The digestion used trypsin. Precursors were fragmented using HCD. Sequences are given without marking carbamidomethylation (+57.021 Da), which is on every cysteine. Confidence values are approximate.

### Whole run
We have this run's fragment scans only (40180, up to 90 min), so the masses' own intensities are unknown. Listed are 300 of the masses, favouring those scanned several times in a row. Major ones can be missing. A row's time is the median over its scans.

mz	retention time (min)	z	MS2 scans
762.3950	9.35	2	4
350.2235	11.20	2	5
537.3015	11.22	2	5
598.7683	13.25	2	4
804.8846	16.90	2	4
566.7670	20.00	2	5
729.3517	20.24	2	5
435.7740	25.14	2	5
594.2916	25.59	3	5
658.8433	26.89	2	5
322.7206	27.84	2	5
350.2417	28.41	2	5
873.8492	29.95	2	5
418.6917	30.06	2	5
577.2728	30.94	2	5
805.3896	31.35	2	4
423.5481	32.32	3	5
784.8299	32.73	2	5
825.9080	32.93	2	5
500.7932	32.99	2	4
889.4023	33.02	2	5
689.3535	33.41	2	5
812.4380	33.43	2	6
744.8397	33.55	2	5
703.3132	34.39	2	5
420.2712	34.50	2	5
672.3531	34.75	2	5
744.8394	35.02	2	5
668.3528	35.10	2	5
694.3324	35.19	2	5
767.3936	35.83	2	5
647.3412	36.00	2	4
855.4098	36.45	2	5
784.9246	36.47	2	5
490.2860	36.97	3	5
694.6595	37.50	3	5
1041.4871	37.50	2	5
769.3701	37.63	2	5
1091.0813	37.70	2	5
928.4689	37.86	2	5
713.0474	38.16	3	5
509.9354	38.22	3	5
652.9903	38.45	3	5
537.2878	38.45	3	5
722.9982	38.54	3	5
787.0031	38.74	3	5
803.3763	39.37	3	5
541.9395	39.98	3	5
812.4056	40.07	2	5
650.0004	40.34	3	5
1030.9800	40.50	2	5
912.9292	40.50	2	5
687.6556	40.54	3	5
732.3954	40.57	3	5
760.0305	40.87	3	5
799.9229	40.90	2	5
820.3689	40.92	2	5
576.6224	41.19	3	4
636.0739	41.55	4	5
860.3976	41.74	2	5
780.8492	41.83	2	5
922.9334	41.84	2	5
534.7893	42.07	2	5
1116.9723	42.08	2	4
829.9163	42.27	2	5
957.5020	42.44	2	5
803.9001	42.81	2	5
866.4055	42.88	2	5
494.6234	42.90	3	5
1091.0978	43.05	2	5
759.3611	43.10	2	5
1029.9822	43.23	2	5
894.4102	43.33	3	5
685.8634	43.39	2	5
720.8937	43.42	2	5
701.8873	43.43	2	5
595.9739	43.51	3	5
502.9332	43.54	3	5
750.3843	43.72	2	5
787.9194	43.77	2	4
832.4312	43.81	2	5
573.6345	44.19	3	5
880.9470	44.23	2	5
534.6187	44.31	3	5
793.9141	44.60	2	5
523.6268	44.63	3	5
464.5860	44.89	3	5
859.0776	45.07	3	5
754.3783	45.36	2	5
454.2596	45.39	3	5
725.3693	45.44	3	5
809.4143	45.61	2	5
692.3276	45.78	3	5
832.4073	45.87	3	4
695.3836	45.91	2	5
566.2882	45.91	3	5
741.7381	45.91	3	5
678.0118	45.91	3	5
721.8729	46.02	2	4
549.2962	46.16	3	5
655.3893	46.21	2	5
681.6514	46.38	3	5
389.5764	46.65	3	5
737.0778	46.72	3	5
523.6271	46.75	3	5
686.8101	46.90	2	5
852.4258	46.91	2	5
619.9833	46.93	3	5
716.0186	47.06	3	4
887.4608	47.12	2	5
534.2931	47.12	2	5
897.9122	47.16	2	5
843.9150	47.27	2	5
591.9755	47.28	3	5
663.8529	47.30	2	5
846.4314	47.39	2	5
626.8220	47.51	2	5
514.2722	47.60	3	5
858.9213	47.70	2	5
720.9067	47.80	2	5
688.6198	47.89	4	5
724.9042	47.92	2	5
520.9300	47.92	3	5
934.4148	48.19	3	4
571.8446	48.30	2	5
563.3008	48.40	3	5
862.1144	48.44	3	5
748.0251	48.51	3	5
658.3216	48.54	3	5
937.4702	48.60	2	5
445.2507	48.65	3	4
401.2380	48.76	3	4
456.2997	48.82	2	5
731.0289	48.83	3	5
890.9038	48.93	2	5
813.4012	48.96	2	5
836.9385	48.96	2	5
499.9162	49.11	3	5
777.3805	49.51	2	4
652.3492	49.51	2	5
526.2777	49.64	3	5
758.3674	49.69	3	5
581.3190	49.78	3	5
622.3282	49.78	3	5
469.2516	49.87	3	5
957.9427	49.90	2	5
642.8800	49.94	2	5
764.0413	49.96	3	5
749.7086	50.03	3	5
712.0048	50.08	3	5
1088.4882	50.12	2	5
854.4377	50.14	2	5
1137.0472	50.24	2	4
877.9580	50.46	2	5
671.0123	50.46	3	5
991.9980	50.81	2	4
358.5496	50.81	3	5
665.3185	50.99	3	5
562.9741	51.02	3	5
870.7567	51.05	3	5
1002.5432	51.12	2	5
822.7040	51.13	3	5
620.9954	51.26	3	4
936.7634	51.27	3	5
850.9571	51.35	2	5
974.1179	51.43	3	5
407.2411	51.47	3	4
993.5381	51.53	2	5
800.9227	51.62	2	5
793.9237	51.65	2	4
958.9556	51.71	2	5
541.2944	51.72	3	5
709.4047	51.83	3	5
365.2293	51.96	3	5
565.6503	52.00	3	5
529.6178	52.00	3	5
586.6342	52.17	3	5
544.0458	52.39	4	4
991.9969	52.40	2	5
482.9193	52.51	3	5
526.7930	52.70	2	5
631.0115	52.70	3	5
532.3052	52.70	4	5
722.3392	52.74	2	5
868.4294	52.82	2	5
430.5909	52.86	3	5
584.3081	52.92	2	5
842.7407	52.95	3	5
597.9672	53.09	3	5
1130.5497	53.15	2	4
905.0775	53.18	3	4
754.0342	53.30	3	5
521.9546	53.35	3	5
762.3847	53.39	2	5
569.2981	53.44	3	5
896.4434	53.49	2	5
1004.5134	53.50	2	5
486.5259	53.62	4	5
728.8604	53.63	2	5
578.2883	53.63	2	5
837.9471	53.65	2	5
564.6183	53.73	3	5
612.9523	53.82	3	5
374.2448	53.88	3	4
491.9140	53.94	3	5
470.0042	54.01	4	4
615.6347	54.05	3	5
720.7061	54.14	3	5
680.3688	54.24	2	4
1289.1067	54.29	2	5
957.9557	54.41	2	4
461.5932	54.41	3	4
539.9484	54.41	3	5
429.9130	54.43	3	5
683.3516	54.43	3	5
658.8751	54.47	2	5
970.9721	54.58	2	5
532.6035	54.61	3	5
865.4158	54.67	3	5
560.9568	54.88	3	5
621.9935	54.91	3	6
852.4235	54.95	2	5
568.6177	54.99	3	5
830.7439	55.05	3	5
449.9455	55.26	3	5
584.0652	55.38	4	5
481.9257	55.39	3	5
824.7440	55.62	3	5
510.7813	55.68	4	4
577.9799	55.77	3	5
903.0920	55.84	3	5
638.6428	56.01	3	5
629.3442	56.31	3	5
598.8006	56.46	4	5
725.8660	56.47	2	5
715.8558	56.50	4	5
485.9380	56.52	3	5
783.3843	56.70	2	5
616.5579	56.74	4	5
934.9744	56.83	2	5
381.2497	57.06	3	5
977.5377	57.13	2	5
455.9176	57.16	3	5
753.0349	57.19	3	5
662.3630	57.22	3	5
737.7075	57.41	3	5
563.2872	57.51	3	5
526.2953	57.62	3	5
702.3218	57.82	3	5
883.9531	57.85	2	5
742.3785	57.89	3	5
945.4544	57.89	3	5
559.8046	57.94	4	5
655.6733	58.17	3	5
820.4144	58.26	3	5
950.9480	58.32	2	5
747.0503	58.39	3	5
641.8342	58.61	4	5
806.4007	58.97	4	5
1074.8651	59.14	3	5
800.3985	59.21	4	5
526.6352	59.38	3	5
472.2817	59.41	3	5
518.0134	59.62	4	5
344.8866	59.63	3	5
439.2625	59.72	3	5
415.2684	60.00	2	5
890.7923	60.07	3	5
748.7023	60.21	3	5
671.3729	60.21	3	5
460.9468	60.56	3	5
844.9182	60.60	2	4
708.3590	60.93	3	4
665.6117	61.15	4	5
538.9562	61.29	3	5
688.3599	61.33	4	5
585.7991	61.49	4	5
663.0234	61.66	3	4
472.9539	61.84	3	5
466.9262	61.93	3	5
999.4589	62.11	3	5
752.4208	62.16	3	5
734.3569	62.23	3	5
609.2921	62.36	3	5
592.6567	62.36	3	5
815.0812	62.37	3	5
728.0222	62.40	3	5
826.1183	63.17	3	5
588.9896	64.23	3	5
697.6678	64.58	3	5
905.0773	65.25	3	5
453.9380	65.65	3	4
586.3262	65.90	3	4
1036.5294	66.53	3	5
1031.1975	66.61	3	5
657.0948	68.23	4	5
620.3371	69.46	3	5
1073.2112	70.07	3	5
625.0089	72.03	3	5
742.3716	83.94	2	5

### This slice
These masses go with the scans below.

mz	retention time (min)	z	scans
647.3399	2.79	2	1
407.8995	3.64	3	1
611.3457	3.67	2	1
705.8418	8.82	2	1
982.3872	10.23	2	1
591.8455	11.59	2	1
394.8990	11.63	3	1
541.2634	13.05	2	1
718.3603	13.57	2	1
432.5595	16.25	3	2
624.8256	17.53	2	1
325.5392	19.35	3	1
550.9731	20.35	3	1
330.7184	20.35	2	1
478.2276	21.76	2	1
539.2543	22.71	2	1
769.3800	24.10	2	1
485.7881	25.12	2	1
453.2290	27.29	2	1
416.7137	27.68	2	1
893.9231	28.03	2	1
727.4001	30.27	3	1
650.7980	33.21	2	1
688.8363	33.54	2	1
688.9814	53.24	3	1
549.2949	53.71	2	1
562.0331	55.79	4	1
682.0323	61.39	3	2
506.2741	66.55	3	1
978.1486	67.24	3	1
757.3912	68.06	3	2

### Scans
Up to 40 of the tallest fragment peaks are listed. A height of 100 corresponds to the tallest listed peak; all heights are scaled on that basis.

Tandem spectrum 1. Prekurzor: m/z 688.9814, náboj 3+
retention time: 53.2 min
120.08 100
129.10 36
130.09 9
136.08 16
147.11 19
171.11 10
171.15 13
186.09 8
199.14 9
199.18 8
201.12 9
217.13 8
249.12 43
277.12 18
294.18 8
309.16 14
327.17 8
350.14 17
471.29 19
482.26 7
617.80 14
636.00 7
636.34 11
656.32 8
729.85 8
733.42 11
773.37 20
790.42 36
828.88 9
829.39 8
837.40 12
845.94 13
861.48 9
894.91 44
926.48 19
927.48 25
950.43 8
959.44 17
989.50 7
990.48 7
First choice: FEDQSYQDRWVESTFK
Confidence: 99%
Explained peaks: 120.08 (F immonium), 129.10 (y(1)-H2O), 130.09 (y(1)-NH3), 136.08 (Y immonium), 147.11 (y(1)), 249.12 (a(2)), 277.12 (b(2)), 294.18 (y(2)), 482.26 (y(4)), 729.85 (y(11)²⁺), 773.37 (y(12)²⁺), 828.88 (y(13)-NH3²⁺), 837.40 (y(13)²⁺), 894.91 (y(14)²⁺), 950.43 (y(15)-H2O²⁺), 959.44 (y(15)²⁺)

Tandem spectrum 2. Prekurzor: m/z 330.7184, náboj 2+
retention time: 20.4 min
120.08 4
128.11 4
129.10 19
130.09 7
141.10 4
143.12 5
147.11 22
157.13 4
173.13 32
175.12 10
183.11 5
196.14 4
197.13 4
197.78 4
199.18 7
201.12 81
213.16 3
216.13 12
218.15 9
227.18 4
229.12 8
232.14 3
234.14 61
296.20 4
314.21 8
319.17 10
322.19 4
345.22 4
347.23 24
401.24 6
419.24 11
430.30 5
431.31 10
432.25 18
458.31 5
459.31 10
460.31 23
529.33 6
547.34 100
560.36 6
First choice: not identified

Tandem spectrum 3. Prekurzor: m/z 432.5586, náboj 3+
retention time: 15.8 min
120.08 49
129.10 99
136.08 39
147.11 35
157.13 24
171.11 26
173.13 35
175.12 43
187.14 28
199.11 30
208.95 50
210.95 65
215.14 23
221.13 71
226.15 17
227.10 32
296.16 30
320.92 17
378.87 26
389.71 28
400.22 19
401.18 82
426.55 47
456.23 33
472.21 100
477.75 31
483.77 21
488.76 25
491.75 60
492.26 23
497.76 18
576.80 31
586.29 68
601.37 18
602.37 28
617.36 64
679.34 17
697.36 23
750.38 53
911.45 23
First choice: REDAPKVDAPTP
Confidence: 90%
Explained peaks: 199.11 (y(2)-H2O), 296.16 (y(3)-H2O), 389.71 (b(7)-H2O²⁺), 401.18 (b(3)), 426.55 (precursor-H2O³⁺), 456.23 (b(8)²⁺), 472.21 (b(4)), 491.75 (b(9)²⁺), 697.36 (b(6)), 911.45 (b(8))

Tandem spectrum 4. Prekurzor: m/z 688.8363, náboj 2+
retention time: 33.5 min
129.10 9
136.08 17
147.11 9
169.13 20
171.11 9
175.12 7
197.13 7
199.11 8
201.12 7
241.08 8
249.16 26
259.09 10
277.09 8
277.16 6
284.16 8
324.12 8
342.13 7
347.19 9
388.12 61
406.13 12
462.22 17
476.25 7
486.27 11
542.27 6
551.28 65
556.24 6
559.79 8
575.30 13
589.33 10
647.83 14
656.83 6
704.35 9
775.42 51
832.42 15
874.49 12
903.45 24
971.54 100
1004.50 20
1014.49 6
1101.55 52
First choice: EEM[Oxidation]PVSLIDAEK
Confidence: 99%
Explained peaks: 129.10 (y(1)-H2O), 147.11 (y(1)), 169.13 (internal PV-CO), 197.13 (internal PV), 201.12 (internal SL), 241.08 (b(2)-H2O), 259.09 (b(2)), 277.09 (internal EM[Oxidation]), 284.16 (internal PVS), 342.13 (b(3)-CH4SO), 347.19 (y(3)), 388.12 (b(3)-H2O), 406.13 (b(3)), 462.22 (y(4)), 486.27 (y(9)²⁺), 551.28 (y(10)-NH3²⁺), 559.79 (y(10)²⁺), 575.30 (y(5)), 656.83 (precursor-CH4SO²⁺), 775.42 (y(7)), 874.49 (y(8)), 971.54 (y(9)), 1101.55 (y(10)-NH3)

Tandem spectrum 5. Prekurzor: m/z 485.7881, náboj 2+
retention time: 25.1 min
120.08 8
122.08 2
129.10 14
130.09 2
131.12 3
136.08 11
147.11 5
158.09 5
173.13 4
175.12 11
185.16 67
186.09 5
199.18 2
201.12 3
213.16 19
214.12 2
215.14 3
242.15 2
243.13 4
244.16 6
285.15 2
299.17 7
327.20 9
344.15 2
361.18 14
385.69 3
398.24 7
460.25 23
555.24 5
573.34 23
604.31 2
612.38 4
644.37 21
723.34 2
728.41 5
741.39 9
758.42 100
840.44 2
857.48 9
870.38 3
First choice: LVNALVGER
Confidence: 99%
Explained peaks: 158.09 (y(1)-NH3), 175.12 (y(1)), 185.16 (a(2)), 186.09 (internal NA), 213.16 (b(2)), 214.12 (internal VN), 285.15 (internal VNA), 299.17 (internal NAL), 327.20 (b(3)), 344.15 (y(3)-NH3), 361.18 (y(3)), 398.24 (b(4)), 460.25 (y(4)), 573.34 (y(5)), 644.37 (y(6)), 741.39 (y(7)-NH3), 758.42 (y(7)), 857.48 (y(8))

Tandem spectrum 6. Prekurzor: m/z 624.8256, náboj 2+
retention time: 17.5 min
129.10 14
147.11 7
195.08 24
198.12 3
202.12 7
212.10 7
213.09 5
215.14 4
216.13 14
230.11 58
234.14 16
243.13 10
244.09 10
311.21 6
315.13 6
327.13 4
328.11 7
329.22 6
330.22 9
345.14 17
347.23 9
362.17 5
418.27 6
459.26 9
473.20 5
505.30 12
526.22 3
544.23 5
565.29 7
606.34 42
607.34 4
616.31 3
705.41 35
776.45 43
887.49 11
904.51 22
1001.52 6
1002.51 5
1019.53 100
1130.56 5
First choice: TQDQAVTSALSK
Confidence: 99%
Explained peaks: 129.10 (y(1)-H2O), 147.11 (y(1)), 202.12 (a(2)), 212.10 (b(2)-H2O), 213.09 (b(2)-NH3), 216.13 (y(2)-H2O), 230.11 (b(2)), 234.14 (y(2)), 244.09 (internal QD), 315.13 (internal DQA), 327.13 (b(3)-H2O), 328.11 (b(3)-NH3), 329.22 (y(3)-H2O), 345.14 (b(3)), 347.23 (y(3)), 418.27 (y(4)), 473.20 (b(4)), 505.30 (y(5)), 526.22 (b(5)-H2O), 544.23 (b(5)), 565.29 (y(11)-H2O²⁺), 606.34 (y(6)), 616.31 (precursor-NH3²⁺), 705.41 (y(7)), 776.45 (y(8)), 887.49 (y(9)-NH3), 904.51 (y(9)), 1001.52 (y(10)-H2O), 1002.51 (y(10)-NH3), 1019.53 (y(10)), 1130.56 (y(11)-NH3)

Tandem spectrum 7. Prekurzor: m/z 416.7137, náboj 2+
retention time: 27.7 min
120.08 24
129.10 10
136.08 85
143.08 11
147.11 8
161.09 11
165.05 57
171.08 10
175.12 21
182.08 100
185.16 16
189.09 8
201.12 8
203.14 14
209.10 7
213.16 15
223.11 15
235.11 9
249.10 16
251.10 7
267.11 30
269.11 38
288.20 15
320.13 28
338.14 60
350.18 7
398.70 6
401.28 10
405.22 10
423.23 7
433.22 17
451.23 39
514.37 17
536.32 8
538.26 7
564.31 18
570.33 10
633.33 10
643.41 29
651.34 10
First choice: EHALLSY
Confidence: 98%
Explained peaks: 136.08 (Y immonium), 182.08 (y(1)), 201.12 (internal LS), 209.10 (internal HA), 249.10 (b(2)-H2O), 251.10 (y(2)-H2O), 267.11 (b(2)), 269.11 (y(2)), 320.13 (b(3)-H2O), 338.14 (b(3)), 423.23 (a(4)), 433.22 (b(4)-H2O), 451.23 (b(4)), 536.32 (a(5)), 564.31 (b(5)), 633.33 (b(6)-H2O), 651.34 (b(6))

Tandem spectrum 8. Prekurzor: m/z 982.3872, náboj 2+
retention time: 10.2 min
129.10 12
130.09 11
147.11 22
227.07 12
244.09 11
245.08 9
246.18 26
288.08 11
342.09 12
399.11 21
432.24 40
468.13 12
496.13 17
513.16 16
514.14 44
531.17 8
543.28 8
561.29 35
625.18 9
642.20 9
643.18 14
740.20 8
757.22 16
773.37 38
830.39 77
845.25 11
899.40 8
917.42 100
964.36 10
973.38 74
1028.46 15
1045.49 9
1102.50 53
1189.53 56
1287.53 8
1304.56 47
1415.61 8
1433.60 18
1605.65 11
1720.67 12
First choice: QDDGDEDSGQSGPDEGEVK
Confidence: 99%
Explained peaks: 129.10 (y(1)-H2O), 130.09 (y(1)-NH3), 147.11 (y(1)), 227.07 (b(2)-NH3), 244.09 (b(2)), 245.08 (internal DE), 246.18 (y(2)), 288.08 (internal DDG), 342.09 (b(3)-NH3), 399.11 (b(4)-NH3), 432.24 (y(4)), 513.16 (b(5)-H2O), 514.14 (b(5)-NH3), 531.17 (b(5)), 543.28 (y(5)-H2O), 561.29 (y(5)), 642.20 (b(6)-H2O), 643.18 (b(6)-NH3), 757.22 (b(7)-H2O), 773.37 (y(7)), 830.39 (y(8)), 845.25 (b(8)-NH3), 899.40 (y(9)-H2O), 917.42 (y(9)), 973.38 (precursor-H2O²⁺), 1028.46 (y(10)-NH3), 1045.49 (y(10)), 1102.50 (y(11)), 1189.53 (y(12)), 1287.53 (y(13)-NH3), 1304.56 (y(13)), 1433.60 (y(14)), 1605.65 (y(16)), 1720.67 (y(17))

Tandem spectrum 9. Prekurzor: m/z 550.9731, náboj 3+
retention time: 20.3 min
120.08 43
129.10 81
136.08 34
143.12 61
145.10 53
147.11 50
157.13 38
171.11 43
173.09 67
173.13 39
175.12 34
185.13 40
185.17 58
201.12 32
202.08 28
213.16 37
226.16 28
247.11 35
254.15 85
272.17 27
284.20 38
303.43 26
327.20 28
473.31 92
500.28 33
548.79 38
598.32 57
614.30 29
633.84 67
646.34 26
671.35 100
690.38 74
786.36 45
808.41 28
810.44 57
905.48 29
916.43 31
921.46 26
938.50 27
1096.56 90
First choice: ATVLAVGTQSSYPTKK
Confidence: 99%
Explained peaks: 129.10 (y(1)-H2O), 136.08 (Y immonium), 143.12 (internal AV-CO), 145.10 (a(2)), 147.11 (y(1)), 157.13 (internal LA-CO), 171.11 (internal AV), 173.09 (b(2)), 173.13 (internal TV-CO), 185.13 (internal LA), 185.17 (internal VL-CO), 201.12 (internal TV), 213.16 (internal VL), 254.15 (b(3)-H2O), 284.20 (internal VLA), 327.20 (internal PTK), 473.31 (y(4)), 548.79 (y(10)²⁺), 598.32 (y(11)²⁺), 633.84 (y(12)²⁺), 690.38 (y(13)²⁺), 810.44 (y(7)), 921.46 (y(8)-NH3), 938.50 (y(8)), 1096.56 (y(10))

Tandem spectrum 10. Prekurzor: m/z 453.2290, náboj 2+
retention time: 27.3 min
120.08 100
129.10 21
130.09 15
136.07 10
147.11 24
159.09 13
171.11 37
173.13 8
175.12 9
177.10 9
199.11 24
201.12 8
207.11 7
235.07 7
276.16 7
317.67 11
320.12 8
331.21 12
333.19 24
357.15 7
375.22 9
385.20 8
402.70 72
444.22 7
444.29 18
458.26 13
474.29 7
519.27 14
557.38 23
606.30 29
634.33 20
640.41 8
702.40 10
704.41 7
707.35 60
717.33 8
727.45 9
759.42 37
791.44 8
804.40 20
First choice: TPTSWWK
Confidence: 98%
Explained peaks: 129.10 (y(1)-H2O), 130.09 (y(1)-NH3), 147.11 (y(1)), 159.09 (W immonium), 171.11 (a(2)), 199.11 (b(2)), 333.19 (y(2)), 402.70 (y(6)²⁺), 444.22 (precursor-H2O²⁺), 519.27 (y(3)), 606.30 (y(4)), 707.35 (y(5)), 804.40 (y(6))
Further peaks fit a co-eluting peptide: LSM[Oxidation]IIGVR [z=2] - 175.12 (y(1)), 201.12 (b(2)), 331.21 (y(3)), 444.29 (y(4)), 557.38 (y(5)), 704.41 (y(6))

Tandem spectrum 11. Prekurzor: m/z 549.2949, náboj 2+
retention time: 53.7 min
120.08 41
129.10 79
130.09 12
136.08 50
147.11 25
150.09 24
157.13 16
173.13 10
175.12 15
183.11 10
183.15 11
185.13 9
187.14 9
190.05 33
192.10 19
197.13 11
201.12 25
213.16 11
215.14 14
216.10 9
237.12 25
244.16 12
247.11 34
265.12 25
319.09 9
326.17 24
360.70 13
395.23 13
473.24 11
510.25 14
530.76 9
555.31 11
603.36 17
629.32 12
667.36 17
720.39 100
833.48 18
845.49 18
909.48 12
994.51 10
First choice: YTIPLDFTK
Confidence: 90%
Explained peaks: 120.08 (F immonium), 129.10 (y(1)-H2O), 130.09 (y(1)-NH3), 136.08 (Y immonium), 147.11 (y(1)), 187.14 (internal TI-CO), 197.13 (internal TI-H2O), 215.14 (internal TI), 237.12 (a(2)), 247.11 (b(2)-H2O), 265.12 (b(2)), 326.17 (internal PLD), 360.70 (y(6)²⁺), 395.23 (y(3)), 473.24 (internal PLDF), 510.25 (y(4)), 720.39 (y(6)), 833.48 (y(7))

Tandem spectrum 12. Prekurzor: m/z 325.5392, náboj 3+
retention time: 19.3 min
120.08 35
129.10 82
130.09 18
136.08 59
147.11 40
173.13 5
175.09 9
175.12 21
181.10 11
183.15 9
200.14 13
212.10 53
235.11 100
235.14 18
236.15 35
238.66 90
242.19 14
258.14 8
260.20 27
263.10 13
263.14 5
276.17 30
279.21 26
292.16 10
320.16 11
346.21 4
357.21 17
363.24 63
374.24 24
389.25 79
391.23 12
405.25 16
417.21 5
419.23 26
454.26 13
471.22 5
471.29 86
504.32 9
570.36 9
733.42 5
First choice: IKYVPNLK
Confidence: 99%
Explained peaks: 129.10 (y(1)-H2O), 130.09 (y(1)-NH3), 136.08 (Y immonium), 147.11 (y(1)), 236.15 (y(4)²⁺), 242.19 (b(2)), 260.20 (y(2)), 357.21 (y(3)-NH3), 374.24 (y(3)), 391.23 (internal KYV), 405.25 (b(3)), 454.26 (y(4)-NH3), 471.29 (y(4)), 504.32 (b(4)), 570.36 (y(5)), 733.42 (y(6))

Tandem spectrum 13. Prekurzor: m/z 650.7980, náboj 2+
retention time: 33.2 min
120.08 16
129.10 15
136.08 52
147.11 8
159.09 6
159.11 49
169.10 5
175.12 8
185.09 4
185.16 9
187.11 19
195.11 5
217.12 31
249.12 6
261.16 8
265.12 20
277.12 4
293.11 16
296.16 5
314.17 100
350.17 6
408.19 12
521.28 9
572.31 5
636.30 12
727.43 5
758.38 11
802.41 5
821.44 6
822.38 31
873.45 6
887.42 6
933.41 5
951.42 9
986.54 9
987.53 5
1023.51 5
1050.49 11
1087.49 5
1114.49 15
First choice: SVYEWDIM[Oxidation]NK
Confidence: 99%
Explained peaks: 129.10 (y(1)-H2O), 136.08 (Y immonium), 147.11 (y(1)), 159.09 (W immonium), 159.11 (a(2)), 169.10 (b(2)-H2O), 187.11 (b(2)), 261.16 (y(2)), 265.12 (internal YE-CO), 293.11 (internal YE), 350.17 (b(3)), 408.19 (y(3)), 521.28 (y(4)), 572.31 (y(5)-CH4SO), 636.30 (y(5)), 758.38 (y(6)-CH4SO), 822.38 (y(6)), 933.41 (y(7)-H2O), 951.42 (y(7)), 1050.49 (y(8)-CH4SO), 1114.49 (y(8))

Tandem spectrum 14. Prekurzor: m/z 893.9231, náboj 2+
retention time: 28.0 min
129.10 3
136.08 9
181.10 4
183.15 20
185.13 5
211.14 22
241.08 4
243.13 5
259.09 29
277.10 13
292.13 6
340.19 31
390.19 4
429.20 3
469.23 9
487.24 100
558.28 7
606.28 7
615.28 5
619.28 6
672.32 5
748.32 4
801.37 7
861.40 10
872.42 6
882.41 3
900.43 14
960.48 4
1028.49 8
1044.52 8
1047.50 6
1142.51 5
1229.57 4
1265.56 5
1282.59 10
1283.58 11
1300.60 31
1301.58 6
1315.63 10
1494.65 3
First choice: LAEDKDEVGANSAPLEE
Confidence: 99%
Explained peaks: 183.15 (internal PL-CO), 185.13 (b(2)), 211.14 (internal PL), 243.13 (internal LE), 259.09 (y(2)-H2O), 277.10 (y(2)), 340.19 (internal PLE), 390.19 (y(3)), 429.20 (b(4)), 469.23 (y(4)-H2O), 487.24 (y(4)), 558.28 (y(5)), 606.28 (b(12)-H2O²⁺), 615.28 (b(12)²⁺), 672.32 (b(6)), 801.37 (b(7)), 882.41 (b(8)-H2O), 900.43 (b(8)), 1028.49 (b(10)), 1229.57 (b(12)), 1282.59 (b(13)-H2O), 1283.58 (b(13)-NH3), 1300.60 (b(13))

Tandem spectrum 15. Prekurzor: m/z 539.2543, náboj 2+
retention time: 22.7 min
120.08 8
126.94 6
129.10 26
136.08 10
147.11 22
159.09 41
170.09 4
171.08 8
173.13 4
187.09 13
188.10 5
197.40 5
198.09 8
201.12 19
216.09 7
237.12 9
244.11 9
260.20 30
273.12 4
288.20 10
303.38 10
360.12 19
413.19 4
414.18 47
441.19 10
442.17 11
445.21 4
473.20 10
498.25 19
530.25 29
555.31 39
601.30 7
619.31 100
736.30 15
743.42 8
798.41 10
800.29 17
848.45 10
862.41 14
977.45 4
First choice: QSGWPM[Oxidation]DIK
Confidence: 99%
Explained peaks: 129.10 (y(1)-H2O), 147.11 (y(1)), 159.09 (W immonium), 188.10 (a(2)), 198.09 (b(2)-H2O), 216.09 (b(2)), 244.11 (internal GW), 260.20 (y(2)), 273.12 (b(3)), 360.12 (internal PM[Oxidation]D), 441.19 (b(4)-H2O), 442.17 (b(4)-NH3), 473.20 (internal PM[Oxidation]DI), 530.25 (precursor-H2O²⁺), 555.31 (y(5)-CH4SO), 601.30 (y(5)-H2O), 619.31 (y(5)), 798.41 (y(7)-CH4SO), 800.29 (b(7)-H2O), 862.41 (y(7))

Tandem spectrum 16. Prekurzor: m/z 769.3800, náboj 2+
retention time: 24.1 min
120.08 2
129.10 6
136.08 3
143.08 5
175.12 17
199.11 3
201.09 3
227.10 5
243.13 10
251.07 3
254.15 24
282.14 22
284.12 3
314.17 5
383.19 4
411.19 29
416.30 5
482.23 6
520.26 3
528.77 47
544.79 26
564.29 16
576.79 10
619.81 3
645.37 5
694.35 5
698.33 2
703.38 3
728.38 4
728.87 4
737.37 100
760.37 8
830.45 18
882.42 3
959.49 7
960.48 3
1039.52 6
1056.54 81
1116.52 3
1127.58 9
First choice: [Gln->pyro-Glu]-QGIEAPEGQNDLKR
Confidence: 90%
Explained peaks: 175.12 (y(1)), 199.11 (internal PE-CO), 201.09 (internal EA), 227.10 (internal PE), 243.13 (internal IE), 254.15 (a(3)), 282.14 (b(3)), 284.12 (internal PEG), 383.19 (a(4)), 411.19 (b(4)), 416.30 (y(3)), 482.23 (b(5)), 520.26 (y(9)-NH3²⁺), 528.77 (y(9)²⁺), 564.29 (y(10)²⁺), 619.81 (y(11)-H2O²⁺), 645.37 (y(5)), 830.45 (y(7)), 959.49 (y(8)), 1039.52 (y(9)-NH3), 1056.54 (y(9)), 1127.58 (y(10))

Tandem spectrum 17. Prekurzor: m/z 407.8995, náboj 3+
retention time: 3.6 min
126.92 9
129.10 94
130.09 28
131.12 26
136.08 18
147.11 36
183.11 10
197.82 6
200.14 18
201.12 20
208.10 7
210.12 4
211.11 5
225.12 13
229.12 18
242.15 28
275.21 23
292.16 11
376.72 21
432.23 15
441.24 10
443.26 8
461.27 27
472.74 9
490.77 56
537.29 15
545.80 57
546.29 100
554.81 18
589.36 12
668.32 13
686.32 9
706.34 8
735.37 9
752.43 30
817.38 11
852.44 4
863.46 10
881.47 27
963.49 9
First choice: IQVEYKGEKK
Confidence: 99%
Explained peaks: 129.10 (y(1)-H2O), 130.09 (y(1)-NH3), 136.08 (Y immonium), 147.11 (y(1)), 201.12 (internal VE-CO), 211.11 (internal VE-H2O), 225.12 (b(2)-NH3), 229.12 (internal VE), 242.15 (b(2)), 275.21 (y(2)), 292.16 (internal YK), 376.72 (y(6)²⁺), 432.23 (y(7)-H2O²⁺), 441.24 (y(7)²⁺), 443.26 (y(4)-H2O), 461.27 (y(4)), 490.77 (y(8)²⁺), 545.80 (y(9)-H2O²⁺), 546.29 (y(9)-NH3²⁺), 554.81 (y(9)²⁺), 589.36 (y(5)), 752.43 (y(6)), 863.46 (y(7)-H2O), 881.47 (y(7))

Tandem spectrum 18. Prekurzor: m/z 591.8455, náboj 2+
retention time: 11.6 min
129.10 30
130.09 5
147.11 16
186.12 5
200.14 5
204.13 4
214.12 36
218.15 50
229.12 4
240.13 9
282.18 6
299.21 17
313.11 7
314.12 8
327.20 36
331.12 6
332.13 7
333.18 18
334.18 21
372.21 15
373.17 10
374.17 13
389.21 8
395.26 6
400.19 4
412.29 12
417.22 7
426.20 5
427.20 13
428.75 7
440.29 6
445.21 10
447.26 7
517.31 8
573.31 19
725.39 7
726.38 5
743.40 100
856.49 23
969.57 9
First choice: GGVLLPEKGQGK
Confidence: 99%
Explained peaks: 129.10 (y(1)-H2O), 130.09 (y(1)-NH3), 147.11 (y(1)), 186.12 (a(3)), 204.13 (y(2)), 214.12 (b(3)), 299.21 (a(4)), 327.20 (b(4)), 372.21 (y(7)²⁺), 389.21 (y(4)), 412.29 (a(5)), 428.75 (y(8)²⁺), 440.29 (b(5)), 517.31 (y(5)), 725.39 (y(7)-H2O), 726.38 (y(7)-NH3), 743.40 (y(7)), 856.49 (y(8)), 969.57 (y(9))

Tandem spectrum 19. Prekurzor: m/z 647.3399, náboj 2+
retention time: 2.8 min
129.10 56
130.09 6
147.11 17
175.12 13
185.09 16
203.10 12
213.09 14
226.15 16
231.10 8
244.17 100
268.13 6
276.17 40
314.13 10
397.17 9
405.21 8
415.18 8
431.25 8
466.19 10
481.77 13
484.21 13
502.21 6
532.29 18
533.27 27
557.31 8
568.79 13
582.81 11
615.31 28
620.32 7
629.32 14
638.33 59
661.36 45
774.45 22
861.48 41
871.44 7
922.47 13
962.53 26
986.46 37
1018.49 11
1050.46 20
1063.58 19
First choice: ETTTSIKQETR
Confidence: 90%
Explained peaks: 175.12 (y(1)), 203.10 (a(2)), 213.09 (b(2)-H2O), 231.10 (b(2)), 276.17 (y(2)), 314.13 (b(3)-H2O), 405.21 (y(3)), 415.18 (b(4)-H2O), 431.25 (y(7)²⁺), 481.77 (y(8)²⁺), 502.21 (b(5)-H2O), 532.29 (y(9)²⁺), 533.27 (y(4)), 582.81 (y(10)²⁺), 638.33 (precursor-H2O²⁺), 661.36 (y(5)), 774.45 (y(6)), 861.48 (y(7)), 871.44 (b(8)-H2O), 962.53 (y(8)), 1018.49 (b(9)), 1063.58 (y(9))

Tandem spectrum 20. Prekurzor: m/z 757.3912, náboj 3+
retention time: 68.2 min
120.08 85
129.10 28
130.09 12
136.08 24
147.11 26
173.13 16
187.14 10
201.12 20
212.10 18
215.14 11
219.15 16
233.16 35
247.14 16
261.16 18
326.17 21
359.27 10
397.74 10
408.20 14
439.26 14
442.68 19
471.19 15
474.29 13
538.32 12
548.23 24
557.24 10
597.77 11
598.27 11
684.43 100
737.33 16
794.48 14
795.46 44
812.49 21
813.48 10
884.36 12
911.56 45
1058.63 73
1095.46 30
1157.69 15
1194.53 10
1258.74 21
First choice: FIM[Oxidation]GGSAGM[Oxidation]GATVFVQPLDLVK
Confidence: 99%
Explained peaks: 120.08 (F immonium), 129.10 (y(1)-H2O), 130.09 (y(1)-NH3), 147.11 (y(1)), 173.13 (internal TV-CO), 201.12 (internal TV), 219.15 (internal VF-CO), 233.16 (a(2)), 247.14 (internal VF), 261.16 (b(2)), 326.17 (internal PLD), 359.27 (y(3)), 397.74 (y(7)-H2O²⁺), 408.20 (b(3)), 439.26 (internal PLDL), 474.29 (y(4)), 538.32 (internal PLDLV), 684.43 (y(6)), 737.33 (b(8)), 794.48 (y(7)-H2O), 795.46 (y(7)-NH3), 812.49 (y(7)), 884.36 (b(9)), 911.56 (y(8)), 1058.63 (y(9)), 1095.46 (b(12)-H2O), 1157.69 (y(10)), 1194.53 (b(13)-H2O), 1258.74 (y(11))

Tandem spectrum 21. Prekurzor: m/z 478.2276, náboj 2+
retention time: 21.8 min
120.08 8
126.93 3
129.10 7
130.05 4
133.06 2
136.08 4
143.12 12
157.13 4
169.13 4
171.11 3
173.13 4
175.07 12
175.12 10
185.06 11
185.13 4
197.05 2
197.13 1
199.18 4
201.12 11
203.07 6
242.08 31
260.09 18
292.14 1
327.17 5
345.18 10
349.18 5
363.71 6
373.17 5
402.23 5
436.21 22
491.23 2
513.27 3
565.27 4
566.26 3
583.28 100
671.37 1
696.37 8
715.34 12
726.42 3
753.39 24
First choice: DSGIFSSSR
Confidence: 99%
Explained peaks: 120.08 (F immonium), 143.12 (internal GI-CO), 171.11 (internal GI), 175.07 (a(2)), 175.12 (y(1)), 185.06 (b(2)-H2O), 203.07 (b(2)), 242.08 (b(3)-H2O), 260.09 (b(3)), 292.14 (y(5)²⁺), 345.18 (a(4)), 349.18 (y(3)), 373.17 (b(4)), 436.21 (y(4)), 565.27 (y(5)-H2O), 583.28 (y(5)), 696.37 (y(6)), 753.39 (y(7))

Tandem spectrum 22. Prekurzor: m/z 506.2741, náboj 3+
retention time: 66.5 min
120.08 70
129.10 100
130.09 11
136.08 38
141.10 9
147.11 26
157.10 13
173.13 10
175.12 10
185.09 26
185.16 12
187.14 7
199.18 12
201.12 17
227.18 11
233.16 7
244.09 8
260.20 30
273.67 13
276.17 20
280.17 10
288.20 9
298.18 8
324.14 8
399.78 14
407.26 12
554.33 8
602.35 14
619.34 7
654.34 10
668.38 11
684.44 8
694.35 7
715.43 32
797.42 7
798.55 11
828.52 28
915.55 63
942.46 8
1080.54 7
First choice: VKDYLTENFFKL
Confidence: 95%
Explained peaks: 120.08 (F immonium), 136.08 (Y immonium), 260.20 (y(2)), 407.26 (y(3)), 554.33 (y(4)), 619.34 (b(5)), 668.38 (y(5)), 797.42 (y(6))

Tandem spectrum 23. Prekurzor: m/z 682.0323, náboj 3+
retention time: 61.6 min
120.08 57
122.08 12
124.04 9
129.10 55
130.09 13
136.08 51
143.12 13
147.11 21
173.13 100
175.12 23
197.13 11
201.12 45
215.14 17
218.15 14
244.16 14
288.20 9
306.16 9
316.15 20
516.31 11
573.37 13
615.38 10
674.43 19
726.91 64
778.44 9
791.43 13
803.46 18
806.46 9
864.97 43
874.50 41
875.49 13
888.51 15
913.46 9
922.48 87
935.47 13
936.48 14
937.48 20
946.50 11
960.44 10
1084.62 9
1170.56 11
First choice: SLDFEPRDPIAETTVVVR
Confidence: 90%
Explained peaks: 120.08 (F immonium), 173.13 (a(2)), 175.12 (y(1)), 201.12 (b(2)), 316.15 (b(3)), 573.37 (y(5)), 674.43 (y(6)), 726.91 (y(13)²⁺), 791.43 (y(14)²⁺), 803.46 (y(7)), 864.97 (y(15)²⁺), 874.50 (y(8)), 922.48 (y(16)²⁺), 935.47 (b(17)²⁺), 960.44 (b(8))

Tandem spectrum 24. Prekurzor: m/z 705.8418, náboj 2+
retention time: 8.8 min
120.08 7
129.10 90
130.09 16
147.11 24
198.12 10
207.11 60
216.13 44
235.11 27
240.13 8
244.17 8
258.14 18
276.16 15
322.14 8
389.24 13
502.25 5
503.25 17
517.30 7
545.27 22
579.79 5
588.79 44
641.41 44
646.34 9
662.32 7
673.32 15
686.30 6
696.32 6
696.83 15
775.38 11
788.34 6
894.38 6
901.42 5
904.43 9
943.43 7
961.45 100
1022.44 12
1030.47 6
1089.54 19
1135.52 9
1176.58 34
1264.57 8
First choice: SFSKGEEEQLEK
Confidence: 99%
Explained peaks: 120.08 (F immonium), 129.10 (y(1)-H2O), 130.09 (y(1)-NH3), 147.11 (y(1)), 198.12 (internal SK-H2O), 207.11 (a(2)), 216.13 (internal SK), 235.11 (b(2)), 258.14 (y(2)-H2O), 276.16 (y(2)), 322.14 (b(3)), 389.24 (y(3)), 517.30 (y(4)), 545.27 (y(9)²⁺), 579.79 (y(10)-H2O²⁺), 588.79 (y(10)²⁺), 646.34 (y(5)), 662.32 (y(11)²⁺), 696.83 (precursor-H2O²⁺), 775.38 (y(6)), 894.38 (b(8)), 904.43 (y(7)), 943.43 (y(8)-H2O), 961.45 (y(8)), 1022.44 (b(9)), 1089.54 (y(9)), 1135.52 (b(10)), 1176.58 (y(10)), 1264.57 (b(11))

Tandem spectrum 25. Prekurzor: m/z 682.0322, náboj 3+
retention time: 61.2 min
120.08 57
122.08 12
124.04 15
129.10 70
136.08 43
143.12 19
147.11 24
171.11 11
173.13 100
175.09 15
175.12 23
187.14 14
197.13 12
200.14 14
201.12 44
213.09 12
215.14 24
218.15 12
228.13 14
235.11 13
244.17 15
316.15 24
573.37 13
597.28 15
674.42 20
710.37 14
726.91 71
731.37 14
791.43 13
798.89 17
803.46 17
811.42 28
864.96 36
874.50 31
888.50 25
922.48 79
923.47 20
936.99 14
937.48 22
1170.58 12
Same precursor as scan 23 and at about the same time. The peaks in common include scan 23's y(5), y(6), y(7), y(8), y(13)²⁺, y(14)²⁺, y(15)²⁺ and y(16)²⁺.
First choice: SLDFEPRDPIAETTVVVR
Confidence: 99%
Explained peaks: 120.08 (F immonium), 173.13 (a(2)), 175.12 (y(1)), 201.12 (b(2)), 213.09 (internal DP), 316.15 (b(3)), 573.37 (y(5)), 674.42 (y(6)), 726.91 (y(13)²⁺), 791.43 (y(14)²⁺), 803.46 (y(7)), 864.96 (y(15)²⁺), 874.50 (y(8)), 922.48 (y(16)²⁺), 1170.58 (b(10))

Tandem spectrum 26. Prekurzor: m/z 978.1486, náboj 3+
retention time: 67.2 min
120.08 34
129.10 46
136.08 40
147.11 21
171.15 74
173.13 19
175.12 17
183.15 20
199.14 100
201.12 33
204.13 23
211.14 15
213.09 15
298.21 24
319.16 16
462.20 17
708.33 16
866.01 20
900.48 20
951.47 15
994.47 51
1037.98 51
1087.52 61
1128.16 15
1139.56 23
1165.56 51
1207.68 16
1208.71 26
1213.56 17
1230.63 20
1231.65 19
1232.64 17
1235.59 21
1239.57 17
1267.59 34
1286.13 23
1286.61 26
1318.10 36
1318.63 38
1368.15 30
First choice: VVVTGM[Oxidation]GVVSPFGTDKEDFYENLLDGK
Confidence: 90%
Explained peaks: 120.08 (F immonium), 129.10 (y(1)-H2O), 136.08 (Y immonium), 147.11 (y(1)), 171.15 (a(2)), 173.13 (internal VT-CO), 199.14 (b(2)), 201.12 (internal VT), 204.13 (y(2)), 298.21 (b(3)), 319.16 (y(3)), 951.47 (y(8)), 994.47 (y(17)²⁺), 1037.98 (y(18)²⁺), 1087.52 (y(19)²⁺), 1165.56 (y(21)²⁺), 1213.56 (y(10)), 1235.59 (y(23)-CH4SO²⁺), 1267.59 (y(23)²⁺), 1318.10 (y(24)²⁺)

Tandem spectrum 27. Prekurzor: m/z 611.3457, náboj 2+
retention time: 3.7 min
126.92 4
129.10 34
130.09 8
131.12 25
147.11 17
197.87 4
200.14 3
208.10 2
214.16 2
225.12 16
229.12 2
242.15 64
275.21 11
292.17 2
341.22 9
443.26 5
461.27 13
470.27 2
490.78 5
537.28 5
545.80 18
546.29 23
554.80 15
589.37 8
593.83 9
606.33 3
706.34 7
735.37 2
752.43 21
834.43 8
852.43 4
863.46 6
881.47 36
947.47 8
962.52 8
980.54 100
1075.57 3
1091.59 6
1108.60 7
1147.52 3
Same neutral mass as scan 17, in a different charge state and at about the same time. The peaks in common include that scan's y(1), y(2), y(4), y(5), y(6), y(7), y(8)²⁺ and y(9)²⁺.
First choice: IQVEYKGEKK
Confidence: 99%
Explained peaks: 129.10 (y(1)-H2O), 130.09 (y(1)-NH3), 147.11 (y(1)), 214.16 (a(2)), 225.12 (b(2)-NH3), 229.12 (internal VE), 242.15 (b(2)), 275.21 (y(2)), 292.17 (internal YK), 341.22 (b(3)), 443.26 (y(4)-H2O), 461.27 (y(4)), 470.27 (b(4)), 490.78 (y(8)²⁺), 545.80 (y(9)-H2O²⁺), 546.29 (y(9)-NH3²⁺), 554.80 (y(9)²⁺), 589.37 (y(5)), 752.43 (y(6)), 863.46 (y(7)-H2O), 881.47 (y(7)), 947.47 (b(8)), 962.52 (y(8)-H2O), 980.54 (y(8)), 1075.57 (b(9)), 1091.59 (y(9)-NH3), 1108.60 (y(9))

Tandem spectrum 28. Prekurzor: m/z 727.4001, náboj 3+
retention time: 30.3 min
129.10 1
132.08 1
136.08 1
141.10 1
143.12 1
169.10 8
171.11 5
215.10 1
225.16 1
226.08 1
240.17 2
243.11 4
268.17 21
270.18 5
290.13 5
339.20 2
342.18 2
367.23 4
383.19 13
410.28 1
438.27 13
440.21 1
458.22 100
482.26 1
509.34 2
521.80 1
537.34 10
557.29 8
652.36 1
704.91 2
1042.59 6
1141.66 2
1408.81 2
First choice: NQVPTASAPAVVPSGDKIGVAAK at M+3
Confidence: 55%
Alternative assignments: another sequence or form, 45%
Explained peaks: 129.10 (y(1)-H2O), 226.08 (b(2)-NH3), 243.11 (b(2)), 342.18 (b(3)), 521.80 (y(11)²⁺), 704.91 (y(15)²⁺), 1042.59 (y(11)), 1141.66 (y(12)), 1408.81 (y(15))

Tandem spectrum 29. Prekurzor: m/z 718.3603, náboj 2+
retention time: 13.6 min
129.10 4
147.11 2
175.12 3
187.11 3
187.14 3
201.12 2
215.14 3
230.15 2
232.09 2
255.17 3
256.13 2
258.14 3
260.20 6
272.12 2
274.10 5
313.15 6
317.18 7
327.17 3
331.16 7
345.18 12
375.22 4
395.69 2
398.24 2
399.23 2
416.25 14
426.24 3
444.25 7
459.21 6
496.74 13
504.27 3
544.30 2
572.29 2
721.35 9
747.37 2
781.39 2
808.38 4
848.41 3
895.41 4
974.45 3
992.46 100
First choice: VSSGIPSSPSSTSSR
Confidence: 90%
Explained peaks: 175.12 (y(1)), 187.11 (b(2)), 232.09 (internal SSG), 256.13 (b(3)-H2O), 258.14 (internal SGI), 272.12 (internal PSS), 313.15 (b(4)-H2O), 331.16 (b(4)), 345.18 (internal SSGI), 395.69 (y(8)-H2O²⁺), 416.25 (a(5)), 426.24 (b(5)-H2O), 444.25 (b(5)), 496.74 (y(10)²⁺), 721.35 (y(7)), 808.38 (y(8)), 895.41 (y(9)), 974.45 (y(10)-H2O), 992.46 (y(10))

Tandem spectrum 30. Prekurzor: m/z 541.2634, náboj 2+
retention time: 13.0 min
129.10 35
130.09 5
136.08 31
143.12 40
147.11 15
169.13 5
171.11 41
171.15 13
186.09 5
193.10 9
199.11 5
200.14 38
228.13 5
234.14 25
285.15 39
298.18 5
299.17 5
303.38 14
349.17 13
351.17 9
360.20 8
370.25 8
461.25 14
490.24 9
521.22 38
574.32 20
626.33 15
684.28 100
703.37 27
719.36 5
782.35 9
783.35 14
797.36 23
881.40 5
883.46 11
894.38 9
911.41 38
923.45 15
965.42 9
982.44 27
First choice: VANLYGDDSK
Confidence: 99%
Explained peaks: 129.10 (y(1)-H2O), 130.09 (y(1)-NH3), 136.08 (Y immonium), 143.12 (a(2)), 147.11 (y(1)), 171.11 (b(2)), 186.09 (internal AN), 200.14 (internal NL-CO), 228.13 (internal NL), 234.14 (y(2)), 285.15 (b(3)), 299.17 (internal ANL), 349.17 (y(3)), 521.22 (y(5)), 684.28 (y(6)), 797.36 (y(7)), 894.38 (y(8)-NH3), 911.41 (y(8)), 965.42 (y(9)-NH3), 982.44 (y(9))

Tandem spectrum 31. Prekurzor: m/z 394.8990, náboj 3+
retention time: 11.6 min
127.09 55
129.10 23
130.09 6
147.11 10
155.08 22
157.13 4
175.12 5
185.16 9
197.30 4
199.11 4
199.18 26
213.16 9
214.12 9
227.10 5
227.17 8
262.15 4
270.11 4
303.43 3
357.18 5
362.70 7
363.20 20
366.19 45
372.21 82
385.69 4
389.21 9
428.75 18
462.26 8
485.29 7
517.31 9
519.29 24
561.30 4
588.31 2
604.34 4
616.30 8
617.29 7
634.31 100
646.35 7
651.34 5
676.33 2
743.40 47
The same neutral mass as scan 18, at another charge and at about the same time. Recurring here: scan 18's b(3), y(1), y(4), y(5), y(7), y(7)²⁺ and y(8)²⁺.
First choice: GGVLLPEKGQGK
Confidence: 99%
Explained peaks: 129.10 (y(1)-H2O), 130.09 (y(1)-NH3), 147.11 (y(1)), 214.12 (b(3)), 363.20 (y(7)-H2O²⁺), 372.21 (y(7)²⁺), 389.21 (y(4)), 428.75 (y(8)²⁺), 485.29 (y(9)²⁺), 517.31 (y(5)), 646.35 (y(6)), 743.40 (y(7))

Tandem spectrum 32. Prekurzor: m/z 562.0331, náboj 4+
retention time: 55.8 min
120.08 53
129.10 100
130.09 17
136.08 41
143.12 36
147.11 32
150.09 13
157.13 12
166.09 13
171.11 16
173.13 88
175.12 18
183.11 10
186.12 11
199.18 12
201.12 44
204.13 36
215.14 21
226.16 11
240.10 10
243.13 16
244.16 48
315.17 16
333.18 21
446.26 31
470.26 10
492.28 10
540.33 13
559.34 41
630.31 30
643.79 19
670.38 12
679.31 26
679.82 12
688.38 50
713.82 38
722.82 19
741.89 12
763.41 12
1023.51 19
First choice: TVDKVSHCSTGGGASLELLEGK
Confidence: 90%
Explained peaks: 129.10 (y(1)-H2O), 130.09 (y(1)-NH3), 147.11 (y(1)), 173.13 (a(2)), 183.11 (b(2)-H2O), 186.12 (y(2)-H2O), 201.12 (b(2)), 204.13 (y(2)), 215.14 (internal LE-CO), 243.13 (internal LE), 315.17 (y(3)-H2O), 333.18 (y(3)), 446.26 (y(4)), 559.34 (y(5)), 643.79 (b(13)²⁺), 670.38 (y(6)-H2O), 679.31 (b(14)²⁺), 688.38 (y(6)), 713.82 (b(15)-H2O²⁺), 722.82 (b(15)²⁺)

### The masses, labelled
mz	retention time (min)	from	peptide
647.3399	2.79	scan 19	ETTTSIKQETR
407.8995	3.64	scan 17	IQVEYKGEKK
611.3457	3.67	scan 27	IQVEYKGEKK
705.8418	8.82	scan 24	SFSKGEEEQLEK
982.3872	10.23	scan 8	QDDGDEDSGQSGPDEGEVK
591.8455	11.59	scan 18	GGVLLPEKGQGK
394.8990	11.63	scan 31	GGVLLPEKGQGK
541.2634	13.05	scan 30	VANLYGDDSK
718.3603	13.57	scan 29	VSSGIPSSPSSTSSR
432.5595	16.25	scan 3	REDAPKVDAPTP
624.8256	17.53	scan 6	TQDQAVTSALSK
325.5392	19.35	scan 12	IKYVPNLK
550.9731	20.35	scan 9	ATVLAVGTQSSYPTKK
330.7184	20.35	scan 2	unlabelled
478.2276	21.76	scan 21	DSGIFSSSR
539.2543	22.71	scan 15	QSGWPM[Oxidation]DIK
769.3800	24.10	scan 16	[Gln->pyro-Glu]-QGIEAPEGQNDLKR
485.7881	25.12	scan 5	LVNALVGER
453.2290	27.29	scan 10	TPTSWWK
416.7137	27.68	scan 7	EHALLSY
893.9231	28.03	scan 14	LAEDKDEVGANSAPLEE
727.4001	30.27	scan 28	NQVPTASAPAVVPSGDKIGVAAK at M+3 (uncertain)
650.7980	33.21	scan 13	SVYEWDIM[Oxidation]NK
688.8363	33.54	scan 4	EEM[Oxidation]PVSLIDAEK
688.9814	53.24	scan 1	FEDQSYQDRWVESTFK
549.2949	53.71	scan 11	YTIPLDFTK
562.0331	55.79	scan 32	TVDKVSHCSTGGGASLELLEGK
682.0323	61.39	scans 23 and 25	SLDFEPRDPIAETTVVVR
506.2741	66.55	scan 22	VKDYLTENFFKL
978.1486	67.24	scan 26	VVVTGM[Oxidation]GVVSPFGTDKEDFYENLLDGK
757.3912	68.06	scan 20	FIM[Oxidation]GGSAGM[Oxidation]GATVFVQPLDLVK